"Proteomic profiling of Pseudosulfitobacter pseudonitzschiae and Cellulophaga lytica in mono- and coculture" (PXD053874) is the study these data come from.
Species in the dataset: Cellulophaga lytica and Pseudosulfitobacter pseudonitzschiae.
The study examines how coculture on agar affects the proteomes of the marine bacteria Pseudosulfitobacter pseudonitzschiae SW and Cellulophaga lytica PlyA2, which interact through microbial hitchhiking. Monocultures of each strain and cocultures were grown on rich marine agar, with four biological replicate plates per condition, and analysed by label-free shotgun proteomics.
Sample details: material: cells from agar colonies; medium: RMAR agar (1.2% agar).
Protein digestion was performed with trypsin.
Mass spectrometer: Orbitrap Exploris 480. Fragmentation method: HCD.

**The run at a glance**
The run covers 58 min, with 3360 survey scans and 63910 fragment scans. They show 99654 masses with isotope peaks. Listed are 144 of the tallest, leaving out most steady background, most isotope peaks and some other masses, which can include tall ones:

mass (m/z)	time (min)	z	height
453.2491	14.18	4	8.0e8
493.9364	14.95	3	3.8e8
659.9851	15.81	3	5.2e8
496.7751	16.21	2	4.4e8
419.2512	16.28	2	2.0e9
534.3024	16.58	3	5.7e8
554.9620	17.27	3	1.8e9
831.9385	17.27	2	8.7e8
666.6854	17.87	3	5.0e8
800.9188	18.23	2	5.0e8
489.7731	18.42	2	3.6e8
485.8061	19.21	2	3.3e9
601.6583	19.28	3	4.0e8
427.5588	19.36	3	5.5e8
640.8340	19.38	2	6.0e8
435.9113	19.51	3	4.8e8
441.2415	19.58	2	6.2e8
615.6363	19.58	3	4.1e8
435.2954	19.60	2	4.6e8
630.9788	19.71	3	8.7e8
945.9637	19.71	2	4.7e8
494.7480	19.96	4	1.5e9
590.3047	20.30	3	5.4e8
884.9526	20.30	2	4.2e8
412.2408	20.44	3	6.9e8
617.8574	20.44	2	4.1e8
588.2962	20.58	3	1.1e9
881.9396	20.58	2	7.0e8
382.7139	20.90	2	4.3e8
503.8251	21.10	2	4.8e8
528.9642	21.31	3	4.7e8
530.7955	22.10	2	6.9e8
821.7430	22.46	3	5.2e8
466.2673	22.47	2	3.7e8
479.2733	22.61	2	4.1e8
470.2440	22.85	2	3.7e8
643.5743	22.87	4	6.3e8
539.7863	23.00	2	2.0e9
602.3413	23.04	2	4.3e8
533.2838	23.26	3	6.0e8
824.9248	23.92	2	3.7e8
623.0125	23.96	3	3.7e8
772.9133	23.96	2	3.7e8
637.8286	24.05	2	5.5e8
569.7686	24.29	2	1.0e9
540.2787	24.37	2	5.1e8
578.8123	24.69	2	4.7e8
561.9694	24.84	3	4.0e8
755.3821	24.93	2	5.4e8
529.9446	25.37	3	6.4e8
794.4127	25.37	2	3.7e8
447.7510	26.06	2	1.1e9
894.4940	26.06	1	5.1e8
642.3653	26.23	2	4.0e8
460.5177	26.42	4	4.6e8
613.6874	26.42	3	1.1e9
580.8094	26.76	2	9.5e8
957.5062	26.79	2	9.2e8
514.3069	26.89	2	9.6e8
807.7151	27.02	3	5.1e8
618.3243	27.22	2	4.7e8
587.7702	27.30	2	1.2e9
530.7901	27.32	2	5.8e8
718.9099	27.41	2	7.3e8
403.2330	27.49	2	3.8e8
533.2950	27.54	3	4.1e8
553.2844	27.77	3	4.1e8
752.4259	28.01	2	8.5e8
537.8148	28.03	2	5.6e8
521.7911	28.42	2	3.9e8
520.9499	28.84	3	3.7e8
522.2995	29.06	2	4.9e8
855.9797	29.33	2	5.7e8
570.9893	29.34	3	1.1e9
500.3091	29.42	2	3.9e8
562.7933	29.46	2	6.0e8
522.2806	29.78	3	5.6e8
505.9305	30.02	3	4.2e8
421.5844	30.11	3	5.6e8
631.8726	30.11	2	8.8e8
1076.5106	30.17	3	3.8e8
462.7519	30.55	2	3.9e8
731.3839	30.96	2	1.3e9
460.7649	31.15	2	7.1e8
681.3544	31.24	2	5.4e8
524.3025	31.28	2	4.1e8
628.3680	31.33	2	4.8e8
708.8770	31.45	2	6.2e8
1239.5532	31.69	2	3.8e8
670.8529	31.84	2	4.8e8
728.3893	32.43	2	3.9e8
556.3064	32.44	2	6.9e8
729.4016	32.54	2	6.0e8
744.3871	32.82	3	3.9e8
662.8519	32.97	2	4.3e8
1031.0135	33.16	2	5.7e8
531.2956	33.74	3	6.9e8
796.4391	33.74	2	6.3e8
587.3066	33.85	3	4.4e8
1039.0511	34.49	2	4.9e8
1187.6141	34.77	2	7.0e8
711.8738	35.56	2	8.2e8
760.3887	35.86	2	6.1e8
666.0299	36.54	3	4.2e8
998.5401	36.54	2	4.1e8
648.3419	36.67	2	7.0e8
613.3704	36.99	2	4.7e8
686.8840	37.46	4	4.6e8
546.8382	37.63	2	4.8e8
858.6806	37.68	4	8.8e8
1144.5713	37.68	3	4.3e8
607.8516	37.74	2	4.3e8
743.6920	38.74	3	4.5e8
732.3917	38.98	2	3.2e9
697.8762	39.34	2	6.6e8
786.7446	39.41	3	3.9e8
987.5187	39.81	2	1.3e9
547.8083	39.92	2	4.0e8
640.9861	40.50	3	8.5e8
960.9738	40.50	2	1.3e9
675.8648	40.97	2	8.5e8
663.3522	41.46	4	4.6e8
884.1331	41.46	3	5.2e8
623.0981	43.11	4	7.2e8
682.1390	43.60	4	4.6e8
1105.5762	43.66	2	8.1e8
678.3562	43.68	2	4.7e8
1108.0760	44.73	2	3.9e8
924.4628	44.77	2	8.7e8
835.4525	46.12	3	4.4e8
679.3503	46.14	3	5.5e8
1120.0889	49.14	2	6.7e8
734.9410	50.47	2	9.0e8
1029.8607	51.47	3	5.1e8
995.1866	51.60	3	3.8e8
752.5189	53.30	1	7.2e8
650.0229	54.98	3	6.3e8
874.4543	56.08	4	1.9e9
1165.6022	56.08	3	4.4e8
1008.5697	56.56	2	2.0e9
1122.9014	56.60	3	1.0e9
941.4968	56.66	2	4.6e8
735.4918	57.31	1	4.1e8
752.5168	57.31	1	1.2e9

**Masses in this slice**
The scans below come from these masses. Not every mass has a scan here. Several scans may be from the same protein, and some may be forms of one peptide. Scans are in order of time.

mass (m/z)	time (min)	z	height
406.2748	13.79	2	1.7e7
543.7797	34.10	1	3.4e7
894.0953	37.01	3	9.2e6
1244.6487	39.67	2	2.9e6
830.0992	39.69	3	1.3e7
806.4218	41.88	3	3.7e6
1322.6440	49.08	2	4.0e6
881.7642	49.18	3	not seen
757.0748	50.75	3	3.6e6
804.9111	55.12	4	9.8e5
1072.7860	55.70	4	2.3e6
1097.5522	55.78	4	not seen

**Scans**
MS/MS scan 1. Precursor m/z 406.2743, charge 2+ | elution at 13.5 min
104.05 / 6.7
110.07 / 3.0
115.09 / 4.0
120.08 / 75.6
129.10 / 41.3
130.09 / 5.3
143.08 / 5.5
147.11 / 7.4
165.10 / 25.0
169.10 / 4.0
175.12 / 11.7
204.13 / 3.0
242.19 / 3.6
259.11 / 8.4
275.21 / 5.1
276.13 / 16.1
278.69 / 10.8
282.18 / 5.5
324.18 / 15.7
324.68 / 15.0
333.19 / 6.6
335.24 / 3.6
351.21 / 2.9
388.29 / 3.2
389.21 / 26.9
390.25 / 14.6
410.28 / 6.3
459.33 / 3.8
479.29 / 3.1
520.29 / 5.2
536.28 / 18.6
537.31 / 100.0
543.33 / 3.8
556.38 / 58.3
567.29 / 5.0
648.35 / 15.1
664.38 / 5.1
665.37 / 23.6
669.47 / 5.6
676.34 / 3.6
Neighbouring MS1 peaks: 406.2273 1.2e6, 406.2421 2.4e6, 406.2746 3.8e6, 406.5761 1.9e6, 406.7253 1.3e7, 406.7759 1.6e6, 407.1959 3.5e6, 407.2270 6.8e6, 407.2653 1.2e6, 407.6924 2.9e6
Fragment ions:
147.11 → y1 +K
275.21 → y2 +K
388.29 → y3 +L
459.33 → y4 +A
556.38 → y5 +P
278.69 → y5++
669.47 → y6 +I
335.24 → y6++
143.08 → b2 +AA
129.10 → y1-H2O
130.09 → y1-NH3
115.09 → a2
Matches:
  AAIPALKK, secure, 99%
Source protein: 3-oxoacyl-(Acyl-carrier-protein) reductase (Celly_0716, F0RBT3)

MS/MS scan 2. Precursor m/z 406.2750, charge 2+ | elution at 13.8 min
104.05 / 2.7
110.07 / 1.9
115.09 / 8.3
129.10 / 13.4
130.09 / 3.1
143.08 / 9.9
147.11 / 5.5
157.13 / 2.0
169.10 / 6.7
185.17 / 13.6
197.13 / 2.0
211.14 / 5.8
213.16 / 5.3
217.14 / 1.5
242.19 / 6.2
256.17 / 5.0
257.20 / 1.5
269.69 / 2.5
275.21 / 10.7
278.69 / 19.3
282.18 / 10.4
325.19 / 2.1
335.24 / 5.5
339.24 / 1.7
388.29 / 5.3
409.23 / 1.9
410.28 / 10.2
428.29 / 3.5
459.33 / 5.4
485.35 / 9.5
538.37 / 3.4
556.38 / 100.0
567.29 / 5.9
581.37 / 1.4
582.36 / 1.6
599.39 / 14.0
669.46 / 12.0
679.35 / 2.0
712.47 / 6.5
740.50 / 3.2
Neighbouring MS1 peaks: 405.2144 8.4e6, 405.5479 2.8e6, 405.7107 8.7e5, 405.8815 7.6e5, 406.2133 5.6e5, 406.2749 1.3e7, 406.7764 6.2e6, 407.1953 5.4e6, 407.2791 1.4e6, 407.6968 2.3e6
Same precursor as scan 1 and at about the same time. Recurring here: that scan's y1, y2, y3, y4, y5, y5++, y6 and y6++.
Fragment ions:
147.11 → y1 +K
275.21 → y2 +K
388.29 → y3 +L
459.33 → y4 +A
556.38 → y5 +P
278.69 → y5++
669.46 → y6 +I
335.24 → y6++
740.50 → y7 +A
143.08 → b2 +AA
256.17 → b3 +I
129.10 → y1-H2O
130.09 → y1-NH3
257.20 → y2-H2O
115.09 → a2
169.10 → int. PA
211.14 → int. IP
242.19 → int. LK
282.18 → int. AIP
410.28 → int. PALK
Matches:
  AAIPALKK, secure, 99%
Source protein: 3-oxoacyl-(Acyl-carrier-protein) reductase (Celly_0716, F0RBT3)

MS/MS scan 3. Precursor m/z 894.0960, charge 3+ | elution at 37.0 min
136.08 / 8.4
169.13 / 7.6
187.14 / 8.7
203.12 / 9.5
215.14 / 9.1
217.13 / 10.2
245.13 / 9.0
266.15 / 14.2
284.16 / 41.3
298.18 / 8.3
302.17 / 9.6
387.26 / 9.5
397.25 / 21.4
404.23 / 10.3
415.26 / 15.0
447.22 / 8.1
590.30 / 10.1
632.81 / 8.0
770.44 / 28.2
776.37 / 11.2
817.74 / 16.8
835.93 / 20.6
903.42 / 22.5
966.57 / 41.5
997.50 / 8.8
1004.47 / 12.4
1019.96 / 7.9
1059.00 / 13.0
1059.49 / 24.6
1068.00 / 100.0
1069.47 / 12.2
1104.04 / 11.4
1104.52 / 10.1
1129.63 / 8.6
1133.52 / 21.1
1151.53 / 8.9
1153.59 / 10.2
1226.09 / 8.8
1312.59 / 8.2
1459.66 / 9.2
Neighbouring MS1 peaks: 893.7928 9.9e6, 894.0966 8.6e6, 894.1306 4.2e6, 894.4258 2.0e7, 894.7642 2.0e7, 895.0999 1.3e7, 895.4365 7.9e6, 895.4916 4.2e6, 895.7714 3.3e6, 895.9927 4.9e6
Fragment ions:
404.23 → y3 +AWK
590.30 → y5 +AD
903.42 → y8 +PTD
1004.47 → y9 +T
1312.59 → y12 +NGH
1459.66 → y13 +F
1068.00 → y20++
1133.52 → y21++ +M
302.17 → b3 +VTT
415.26 → b4 +I
1059.00 → y20-H2O++
1059.49 → y20-NH3++
284.16 → b3-H2O
397.25 → b4-H2O
387.26 → a4
187.14 → int. TI-CO
215.14 → int. TI
136.08 → Imm-Y
Matches:
  VTTIMPGSVATYFNGHTPTDADAWK, probable, 90%
Source protein: 3-oxoacyl-(Acyl-carrier-protein) reductase (Celly_0716, F0RBT3)

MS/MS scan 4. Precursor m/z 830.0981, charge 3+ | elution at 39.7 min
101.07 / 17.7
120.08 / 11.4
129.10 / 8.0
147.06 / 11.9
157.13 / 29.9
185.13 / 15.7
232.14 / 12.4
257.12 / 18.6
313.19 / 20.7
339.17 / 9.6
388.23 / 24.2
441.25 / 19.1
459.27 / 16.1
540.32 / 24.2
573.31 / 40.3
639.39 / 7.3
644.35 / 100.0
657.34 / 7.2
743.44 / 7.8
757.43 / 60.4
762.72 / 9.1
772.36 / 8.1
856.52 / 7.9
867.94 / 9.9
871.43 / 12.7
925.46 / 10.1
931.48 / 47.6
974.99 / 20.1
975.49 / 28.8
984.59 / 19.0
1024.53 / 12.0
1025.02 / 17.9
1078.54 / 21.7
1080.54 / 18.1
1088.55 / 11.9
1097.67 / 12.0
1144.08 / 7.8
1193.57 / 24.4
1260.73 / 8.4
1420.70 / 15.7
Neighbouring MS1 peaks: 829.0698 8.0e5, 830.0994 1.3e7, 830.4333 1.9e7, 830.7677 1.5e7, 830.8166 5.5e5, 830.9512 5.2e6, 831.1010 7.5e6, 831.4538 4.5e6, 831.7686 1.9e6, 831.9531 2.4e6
Fragment ions:
232.14 → y2 +GR
388.23 → y4 +GV
459.27 → y5 +A
573.31 → y6 +N
644.35 → y7 +A
757.43 → y8 +I
931.48 → y9 +C[+71.0371]
1078.54 → y10 +F
1193.57 → y11 +D
1420.70 → y14 +GGL
867.94 → y16++ +KW
925.46 → y17++ +D
974.99 → y18++ +V
1024.53 → y19++ +V
1088.55 → y20++ +Q
185.13 → b2 +AI
313.19 → b3 +Q
441.25 → b4 +Q
540.32 → b5 +V
639.39 → b6 +V
1144.08 → y21-NH3++
157.13 → a2
257.12 → int. QQ
101.07 → Imm-Q
120.08 → Imm-F
975.49 → y18++ isotope
1025.02 → y19++ isotope
Matches:
  AIQQVVDKWGGLDFC[+71.0371]IANAGVGR, probable, 90%
Source protein: 3-oxoacyl-(Acyl-carrier-protein) reductase (Celly_0716, F0RBT3)

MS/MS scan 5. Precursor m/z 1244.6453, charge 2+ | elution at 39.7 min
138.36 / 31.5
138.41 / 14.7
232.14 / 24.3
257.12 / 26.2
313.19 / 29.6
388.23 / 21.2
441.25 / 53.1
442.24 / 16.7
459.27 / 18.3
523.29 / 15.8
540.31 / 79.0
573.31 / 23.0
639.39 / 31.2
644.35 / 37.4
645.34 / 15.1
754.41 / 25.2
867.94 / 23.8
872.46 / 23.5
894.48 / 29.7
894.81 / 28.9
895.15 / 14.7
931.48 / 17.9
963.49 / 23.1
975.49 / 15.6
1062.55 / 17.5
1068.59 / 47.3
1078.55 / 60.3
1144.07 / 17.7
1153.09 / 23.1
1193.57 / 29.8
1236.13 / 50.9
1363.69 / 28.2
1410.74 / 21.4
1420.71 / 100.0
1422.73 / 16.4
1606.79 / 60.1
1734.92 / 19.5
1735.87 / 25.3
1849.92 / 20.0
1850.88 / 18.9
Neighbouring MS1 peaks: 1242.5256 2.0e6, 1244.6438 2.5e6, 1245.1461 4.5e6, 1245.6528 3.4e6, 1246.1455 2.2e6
Same neutral mass as scan 4, at another charge and at about the same time. Shared peaks include scan 4's y5, y6, y7, y9, y10, y11, y14 and y16++.
Fragment ions:
232.14 → y2 +GR
388.23 → y4 +GV
459.27 → y5 +A
573.31 → y6 +N
644.35 → y7 +A
931.48 → y9 +C[+71.0371]I
1078.55 → y10 +F
1193.57 → y11 +D
1363.69 → y13 +GL
1420.71 → y14 +G
1606.79 → y15 +W
867.94 → y16++ +K
1849.92 → y17 +D
313.19 → b3 +AIQ
441.25 → b4 +Q
540.31 → b5 +V
639.39 → b6 +V
754.41 → b7 +D
1068.59 → b9 +KW
1410.74 → b13
442.24 → y5-NH3
1144.07 → y21-NH3++
523.29 → b5-NH3
1236.13 → parent-NH3++
257.12 → int. QQ
Matches:
  AIQQVVDKWGGLDFC[+71.0371]IANAGVGR, probable, 90%
Source protein: 3-oxoacyl-(Acyl-carrier-protein) reductase (Celly_0716, F0RBT3)

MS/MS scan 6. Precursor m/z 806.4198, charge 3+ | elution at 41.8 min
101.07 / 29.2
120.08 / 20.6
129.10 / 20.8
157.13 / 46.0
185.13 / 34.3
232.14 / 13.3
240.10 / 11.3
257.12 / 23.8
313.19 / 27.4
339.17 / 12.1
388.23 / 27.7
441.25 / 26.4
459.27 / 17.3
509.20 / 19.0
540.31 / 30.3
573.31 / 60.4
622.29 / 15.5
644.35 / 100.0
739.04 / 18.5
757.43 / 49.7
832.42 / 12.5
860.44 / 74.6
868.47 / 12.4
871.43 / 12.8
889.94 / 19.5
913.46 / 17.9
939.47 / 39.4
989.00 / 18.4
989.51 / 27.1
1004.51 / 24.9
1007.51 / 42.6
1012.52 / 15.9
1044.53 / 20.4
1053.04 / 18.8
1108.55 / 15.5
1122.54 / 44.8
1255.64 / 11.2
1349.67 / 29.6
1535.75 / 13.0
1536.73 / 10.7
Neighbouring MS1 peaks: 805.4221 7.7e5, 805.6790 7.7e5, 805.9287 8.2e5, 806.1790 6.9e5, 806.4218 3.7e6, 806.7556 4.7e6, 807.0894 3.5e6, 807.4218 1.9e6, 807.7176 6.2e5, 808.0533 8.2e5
Relative to scan 4, this peptide measures about 71.03 Da lighter. Shared peaks include scan 4's b4, b5, y2, y4, y5, y6, y7 and y8. Shifted by that mass, divided by the ion's charge: scan 4's y9 to 860.44, y10 to 1007.51, y11 to 1122.54, y14 to 1349.67, y16++ to 832.42.
Fragment ions:
232.14 → y2 +GR
388.23 → y4 +GV
459.27 → y5 +A
573.31 → y6 +N
644.35 → y7 +A
757.43 → y8 +I
860.44 → y9 +C
1007.51 → y10 +F
1122.54 → y11 +D
1349.67 → y14 +GGL
1535.75 → y15 +W
832.42 → y16++ +K
889.94 → y17++ +D
939.47 → y18++ +V
989.00 → y19++ +V
1053.04 → y20++ +Q
185.13 → b2 +AI
313.19 → b3 +Q
441.25 → b4 +Q
540.31 → b5 +V
1044.53 → y20-NH3++
1108.55 → y21-NH3++
157.13 → a2
257.12 → int. QQ
101.07 → Imm-Q
120.08 → Imm-F
989.51 → y19++ isotope
Matches:
  AIQQVVDKWGGLDFCIANAGVGR, probable, 90%
Source protein: 3-oxoacyl-(Acyl-carrier-protein) reductase (Celly_0716, F0RBT3)

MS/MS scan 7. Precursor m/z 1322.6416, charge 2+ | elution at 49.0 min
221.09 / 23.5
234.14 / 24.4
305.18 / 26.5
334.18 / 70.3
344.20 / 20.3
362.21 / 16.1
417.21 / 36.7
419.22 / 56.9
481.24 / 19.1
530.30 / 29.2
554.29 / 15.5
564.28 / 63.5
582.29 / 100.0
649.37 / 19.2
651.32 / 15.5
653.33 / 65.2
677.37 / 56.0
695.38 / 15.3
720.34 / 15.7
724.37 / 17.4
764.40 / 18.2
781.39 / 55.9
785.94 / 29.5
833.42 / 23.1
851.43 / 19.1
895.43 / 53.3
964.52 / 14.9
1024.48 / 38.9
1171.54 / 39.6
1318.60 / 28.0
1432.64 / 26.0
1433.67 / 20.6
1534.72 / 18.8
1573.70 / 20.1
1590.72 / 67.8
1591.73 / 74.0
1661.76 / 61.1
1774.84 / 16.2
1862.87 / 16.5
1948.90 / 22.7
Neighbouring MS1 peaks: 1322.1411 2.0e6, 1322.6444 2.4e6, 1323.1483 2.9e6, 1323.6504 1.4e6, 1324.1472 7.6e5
Fragment ions:
234.14 → y2 +SK
305.18 → y3 +A
419.22 → y4 +N
653.33 → y6 +AY
724.37 → y7 +A
781.39 → y8 +G
895.43 → y9 +N
1024.48 → y10 +E
1171.54 → y11 +F
1318.60 → y12 +F
1432.64 → y13 +N
1590.72 → y15 +GT
1661.76 → y16 +A
1774.84 → y17 +L
1948.90 → y19 +SS
221.09 → b2 +GY
334.18 → b3 +I
481.24 → b4 +F
582.29 → b5 +T
695.38 → b6 +I
1573.70 → y15-NH3
564.28 → b5-H2O
677.37 → b6-H2O
764.40 → b7-H2O
851.43 → b8-H2O
964.52 → b9-H2O
554.29 → a5
344.20 → int. IFT-H2O
362.21 → int. IFT
1591.73 → y15 isotope
Matches:
  GYIFTISSLAGTNFFENGAAYNASK selected as M+1, secure, 99%
Source protein: 3-oxoacyl-(Acyl-carrier-protein) reductase (Celly_0716, F0RBT3)

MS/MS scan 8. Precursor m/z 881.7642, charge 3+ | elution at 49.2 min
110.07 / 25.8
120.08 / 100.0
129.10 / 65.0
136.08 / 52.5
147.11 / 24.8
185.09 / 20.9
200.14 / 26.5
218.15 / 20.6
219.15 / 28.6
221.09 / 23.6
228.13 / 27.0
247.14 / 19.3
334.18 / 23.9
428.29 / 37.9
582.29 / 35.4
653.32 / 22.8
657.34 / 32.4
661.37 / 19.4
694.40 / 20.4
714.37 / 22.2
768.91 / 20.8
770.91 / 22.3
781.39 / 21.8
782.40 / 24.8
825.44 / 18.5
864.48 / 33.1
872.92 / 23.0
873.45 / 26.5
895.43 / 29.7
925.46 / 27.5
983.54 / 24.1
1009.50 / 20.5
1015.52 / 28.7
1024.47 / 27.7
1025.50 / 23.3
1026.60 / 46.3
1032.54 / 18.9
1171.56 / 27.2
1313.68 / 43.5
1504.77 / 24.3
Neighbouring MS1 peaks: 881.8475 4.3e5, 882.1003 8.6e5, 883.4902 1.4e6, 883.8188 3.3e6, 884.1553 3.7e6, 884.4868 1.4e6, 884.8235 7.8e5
Fragment ions:
147.11 → y1 +K
653.32 → y6
781.39 → y8 +GA
895.43 → y9 +N
1024.47 → y10 +E
221.09 → b2 +GY
334.18 → b3 +I
582.29 → b5 +FT
782.40 → b7 +IS
129.10 → y1-H2O
120.08 → Imm-F
136.08 → Imm-Y
Matches:
  GYIFTISSLAGTNFFENGAAYNASK, probable, 90%
Source protein: 3-oxoacyl-(Acyl-carrier-protein) reductase (Celly_0716, F0RBT3)

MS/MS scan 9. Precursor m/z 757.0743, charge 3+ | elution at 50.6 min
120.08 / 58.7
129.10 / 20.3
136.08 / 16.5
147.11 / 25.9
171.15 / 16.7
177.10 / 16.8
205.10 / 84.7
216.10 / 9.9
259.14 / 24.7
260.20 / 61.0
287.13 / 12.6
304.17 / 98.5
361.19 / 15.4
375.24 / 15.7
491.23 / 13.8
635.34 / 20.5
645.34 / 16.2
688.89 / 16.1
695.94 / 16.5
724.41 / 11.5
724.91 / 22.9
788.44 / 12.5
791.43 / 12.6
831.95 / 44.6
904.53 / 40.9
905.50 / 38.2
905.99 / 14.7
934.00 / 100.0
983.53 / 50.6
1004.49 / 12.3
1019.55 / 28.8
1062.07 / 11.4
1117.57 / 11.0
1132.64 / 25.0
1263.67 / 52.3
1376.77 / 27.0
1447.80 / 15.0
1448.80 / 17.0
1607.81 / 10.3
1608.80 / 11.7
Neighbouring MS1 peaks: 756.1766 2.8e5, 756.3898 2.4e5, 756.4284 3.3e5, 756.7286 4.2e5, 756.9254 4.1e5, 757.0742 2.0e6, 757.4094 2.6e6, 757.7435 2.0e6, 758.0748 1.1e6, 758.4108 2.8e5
Fragment ions:
147.11 → y1 +K
260.20 → y2 +I
635.34 → y5 +PYD
791.43 → y6 +R
904.53 → y7 +L
1019.55 → y8 +D
1132.64 → y9 +L
1263.67 → y10 +M
1376.77 → y11 +I
688.89 → y11++
1447.80 → y12 +A
724.41 → y12++
788.44 → y13++ +Q
831.95 → y14++ +S
905.50 → y15++ +F
934.00 → y16++ +G
983.53 → y17++ +V
205.10 → b2 +FG
304.17 → b3 +V
1062.07 → b19++
129.10 → y1-H2O
177.10 → a2
216.10 → int. SQ
287.13 → int. SQA
120.08 → Imm-F
136.08 → Imm-Y
1448.80 → y12 isotope
Matches:
  FGVVGFSQAIMLDLRPYDIK, secure, 99%
Source protein: 3-oxoacyl-(Acyl-carrier-protein) reductase (Celly_0716, F0RBT3)

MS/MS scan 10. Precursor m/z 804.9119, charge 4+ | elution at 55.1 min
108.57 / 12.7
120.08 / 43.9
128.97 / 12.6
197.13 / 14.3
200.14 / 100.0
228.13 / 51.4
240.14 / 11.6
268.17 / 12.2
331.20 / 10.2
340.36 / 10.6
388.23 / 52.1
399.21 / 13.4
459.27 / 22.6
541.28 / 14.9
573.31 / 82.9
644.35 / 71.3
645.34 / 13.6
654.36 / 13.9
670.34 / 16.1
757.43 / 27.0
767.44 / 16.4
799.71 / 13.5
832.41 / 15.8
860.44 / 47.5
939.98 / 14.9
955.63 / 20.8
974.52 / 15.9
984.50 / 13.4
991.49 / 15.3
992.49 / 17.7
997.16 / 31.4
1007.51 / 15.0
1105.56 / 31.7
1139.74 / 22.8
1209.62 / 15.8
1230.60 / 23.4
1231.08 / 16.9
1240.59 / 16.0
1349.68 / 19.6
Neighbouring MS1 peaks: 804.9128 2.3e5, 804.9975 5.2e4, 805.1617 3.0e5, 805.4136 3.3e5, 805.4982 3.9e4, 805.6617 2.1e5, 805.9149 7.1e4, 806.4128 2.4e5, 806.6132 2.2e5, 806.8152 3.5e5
Relative to scan 6, this peptide measures about 799.38 Da heavier. Shared peaks include scan 6's y5, y6, y7, y8, y9, y10, y14 and y16++. Shifted by that mass: scan 6's b2 to 984.50 (b9 here).
Fragment ions:
331.20 → y3 +VGR
388.23 → y4 +G
459.27 → y5 +A
573.31 → y6 +N
644.35 → y7 +A
757.43 → y8 +I
860.44 → y9 +C
1007.51 → y10 +F
1349.68 → y14
832.41 → y16++ +KW
997.16 → y28+++
228.13 → b2 +NL
984.50 → b9
670.34 → b12++ +QQV
991.49 → b18++
1105.56 → b20++ +LD
1230.60 → b22++ +FC
200.14 → a2
120.08 → Imm-F
Matches:
  NLADEEKAIQQVVDKWGGLDFCIANAGVGR, probable, 90%
Source protein: 3-oxoacyl-(Acyl-carrier-protein) reductase (Celly_0716, F0RBT3)

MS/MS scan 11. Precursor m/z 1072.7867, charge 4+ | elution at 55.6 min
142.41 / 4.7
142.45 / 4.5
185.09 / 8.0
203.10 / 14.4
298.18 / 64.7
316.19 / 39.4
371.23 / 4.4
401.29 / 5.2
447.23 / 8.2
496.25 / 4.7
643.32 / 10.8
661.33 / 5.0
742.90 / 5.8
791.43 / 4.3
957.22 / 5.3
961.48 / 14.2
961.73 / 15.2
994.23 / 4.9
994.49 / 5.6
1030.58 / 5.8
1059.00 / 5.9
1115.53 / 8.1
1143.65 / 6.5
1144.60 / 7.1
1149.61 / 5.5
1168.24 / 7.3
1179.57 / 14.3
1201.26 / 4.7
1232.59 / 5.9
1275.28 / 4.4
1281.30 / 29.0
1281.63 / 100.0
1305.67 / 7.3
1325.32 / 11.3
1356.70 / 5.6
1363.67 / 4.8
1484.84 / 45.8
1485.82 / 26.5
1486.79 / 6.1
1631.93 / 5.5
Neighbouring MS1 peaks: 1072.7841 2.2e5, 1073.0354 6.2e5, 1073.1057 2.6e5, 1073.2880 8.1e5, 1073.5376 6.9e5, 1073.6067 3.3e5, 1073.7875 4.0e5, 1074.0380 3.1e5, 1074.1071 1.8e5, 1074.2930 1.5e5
Fragment ions:
401.29 → y3 +LIR
1030.58 → y9
1143.65 → y10 +I
742.90 → y13++ +PED
1305.67 → y23++
1281.30 → y35+++
203.10 → b2 +TT
316.19 → b3 +I
447.23 → b4 +M
185.09 → b2-H2O
298.18 → b3-H2O
1281.63 → y35+++ isotope
Matches:
  TTIMPGSVATYFNGHTPTDADAWKIQPEDIGQMVVDLIR, uncertain, 60%
Source protein: 3-oxoacyl-(Acyl-carrier-protein) reductase (Celly_0716, F0RBT3), if the peptide is right

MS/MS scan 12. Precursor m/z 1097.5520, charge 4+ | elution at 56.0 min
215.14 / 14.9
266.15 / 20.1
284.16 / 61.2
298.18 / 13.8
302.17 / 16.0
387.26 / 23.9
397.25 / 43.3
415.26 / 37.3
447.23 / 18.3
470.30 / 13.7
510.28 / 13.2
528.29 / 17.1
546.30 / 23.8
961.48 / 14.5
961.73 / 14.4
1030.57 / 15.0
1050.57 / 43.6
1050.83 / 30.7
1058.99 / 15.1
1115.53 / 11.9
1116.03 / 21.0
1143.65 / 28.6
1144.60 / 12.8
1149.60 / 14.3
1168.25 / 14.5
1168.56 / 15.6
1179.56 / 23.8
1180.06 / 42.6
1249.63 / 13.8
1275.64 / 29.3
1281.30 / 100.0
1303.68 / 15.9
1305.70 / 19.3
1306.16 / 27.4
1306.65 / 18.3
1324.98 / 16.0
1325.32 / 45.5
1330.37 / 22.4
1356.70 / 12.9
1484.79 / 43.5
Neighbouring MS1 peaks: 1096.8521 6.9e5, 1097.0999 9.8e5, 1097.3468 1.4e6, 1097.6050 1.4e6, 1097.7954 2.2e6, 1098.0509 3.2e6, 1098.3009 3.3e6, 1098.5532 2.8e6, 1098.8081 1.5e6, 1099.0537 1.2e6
Fragment ions:
1030.57 → y9
1143.65 → y10 +I
1484.79 → y13 +PED
1281.30 → y35+++
1324.98 → y36+++ +M
302.17 → b3 +VTT
415.26 → b4 +I
546.30 → b5 +M
284.16 → b3-H2O
397.25 → b4-H2O
528.29 → b5-H2O
387.26 → a4
215.14 → int. TI
447.23 → int. TTIM
1325.32 → y36+++ isotope
Matches:
  VTTIMPGSVATYFNGHTPTDADAWKIQPEDIGQMVVDLIR, uncertain, 60%
Source protein: 3-oxoacyl-(Acyl-carrier-protein) reductase (Celly_0716, F0RBT3), if the peptide is right

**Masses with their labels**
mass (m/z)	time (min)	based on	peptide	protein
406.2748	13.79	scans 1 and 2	AAIPALKK	3-oxoacyl-(Acyl-carrier-protein) reductase (F0RBT3)
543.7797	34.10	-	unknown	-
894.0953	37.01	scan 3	VTTIMPGSVATYFNGHTPTDADAWK	3-oxoacyl-(Acyl-carrier-protein) reductase (F0RBT3)
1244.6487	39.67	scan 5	AIQQVVDKWGGLDFC[+71.0371]IANAGVGR	3-oxoacyl-(Acyl-carrier-protein) reductase (F0RBT3)
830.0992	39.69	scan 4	AIQQVVDKWGGLDFC[+71.0371]IANAGVGR	3-oxoacyl-(Acyl-carrier-protein) reductase (F0RBT3)
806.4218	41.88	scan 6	AIQQVVDKWGGLDFCIANAGVGR	3-oxoacyl-(Acyl-carrier-protein) reductase (F0RBT3)
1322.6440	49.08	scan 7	GYIFTISSLAGTNFFENGAAYNASK selected as M+1	3-oxoacyl-(Acyl-carrier-protein) reductase (F0RBT3)
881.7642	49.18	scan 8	GYIFTISSLAGTNFFENGAAYNASK	3-oxoacyl-(Acyl-carrier-protein) reductase (F0RBT3)
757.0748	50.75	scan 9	FGVVGFSQAIMLDLRPYDIK	3-oxoacyl-(Acyl-carrier-protein) reductase (F0RBT3)
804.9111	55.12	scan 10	NLADEEKAIQQVVDKWGGLDFCIANAGVGR	3-oxoacyl-(Acyl-carrier-protein) reductase (F0RBT3)
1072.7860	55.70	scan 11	TTIMPGSVATYFNGHTPTDADAWKIQPEDIGQMVVDLIR (uncertain)	3-oxoacyl-(Acyl-carrier-protein) reductase (F0RBT3), if the peptide is right
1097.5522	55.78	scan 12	VTTIMPGSVATYFNGHTPTDADAWKIQPEDIGQMVVDLIR (uncertain)	3-oxoacyl-(Acyl-carrier-protein) reductase (F0RBT3), if the peptide is right

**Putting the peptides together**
- Scans 1, 2, 3, 4, 5, 6, 7, 8, 9 and 10: 6 peptides of 3-oxoacyl-(Acyl-carrier-protein) reductase (Celly_0716, F0RBT3). These scans cover residues 63-92, 121-128 and 131-200 of its 237 residues. Scans 11 and 12 may belong here too.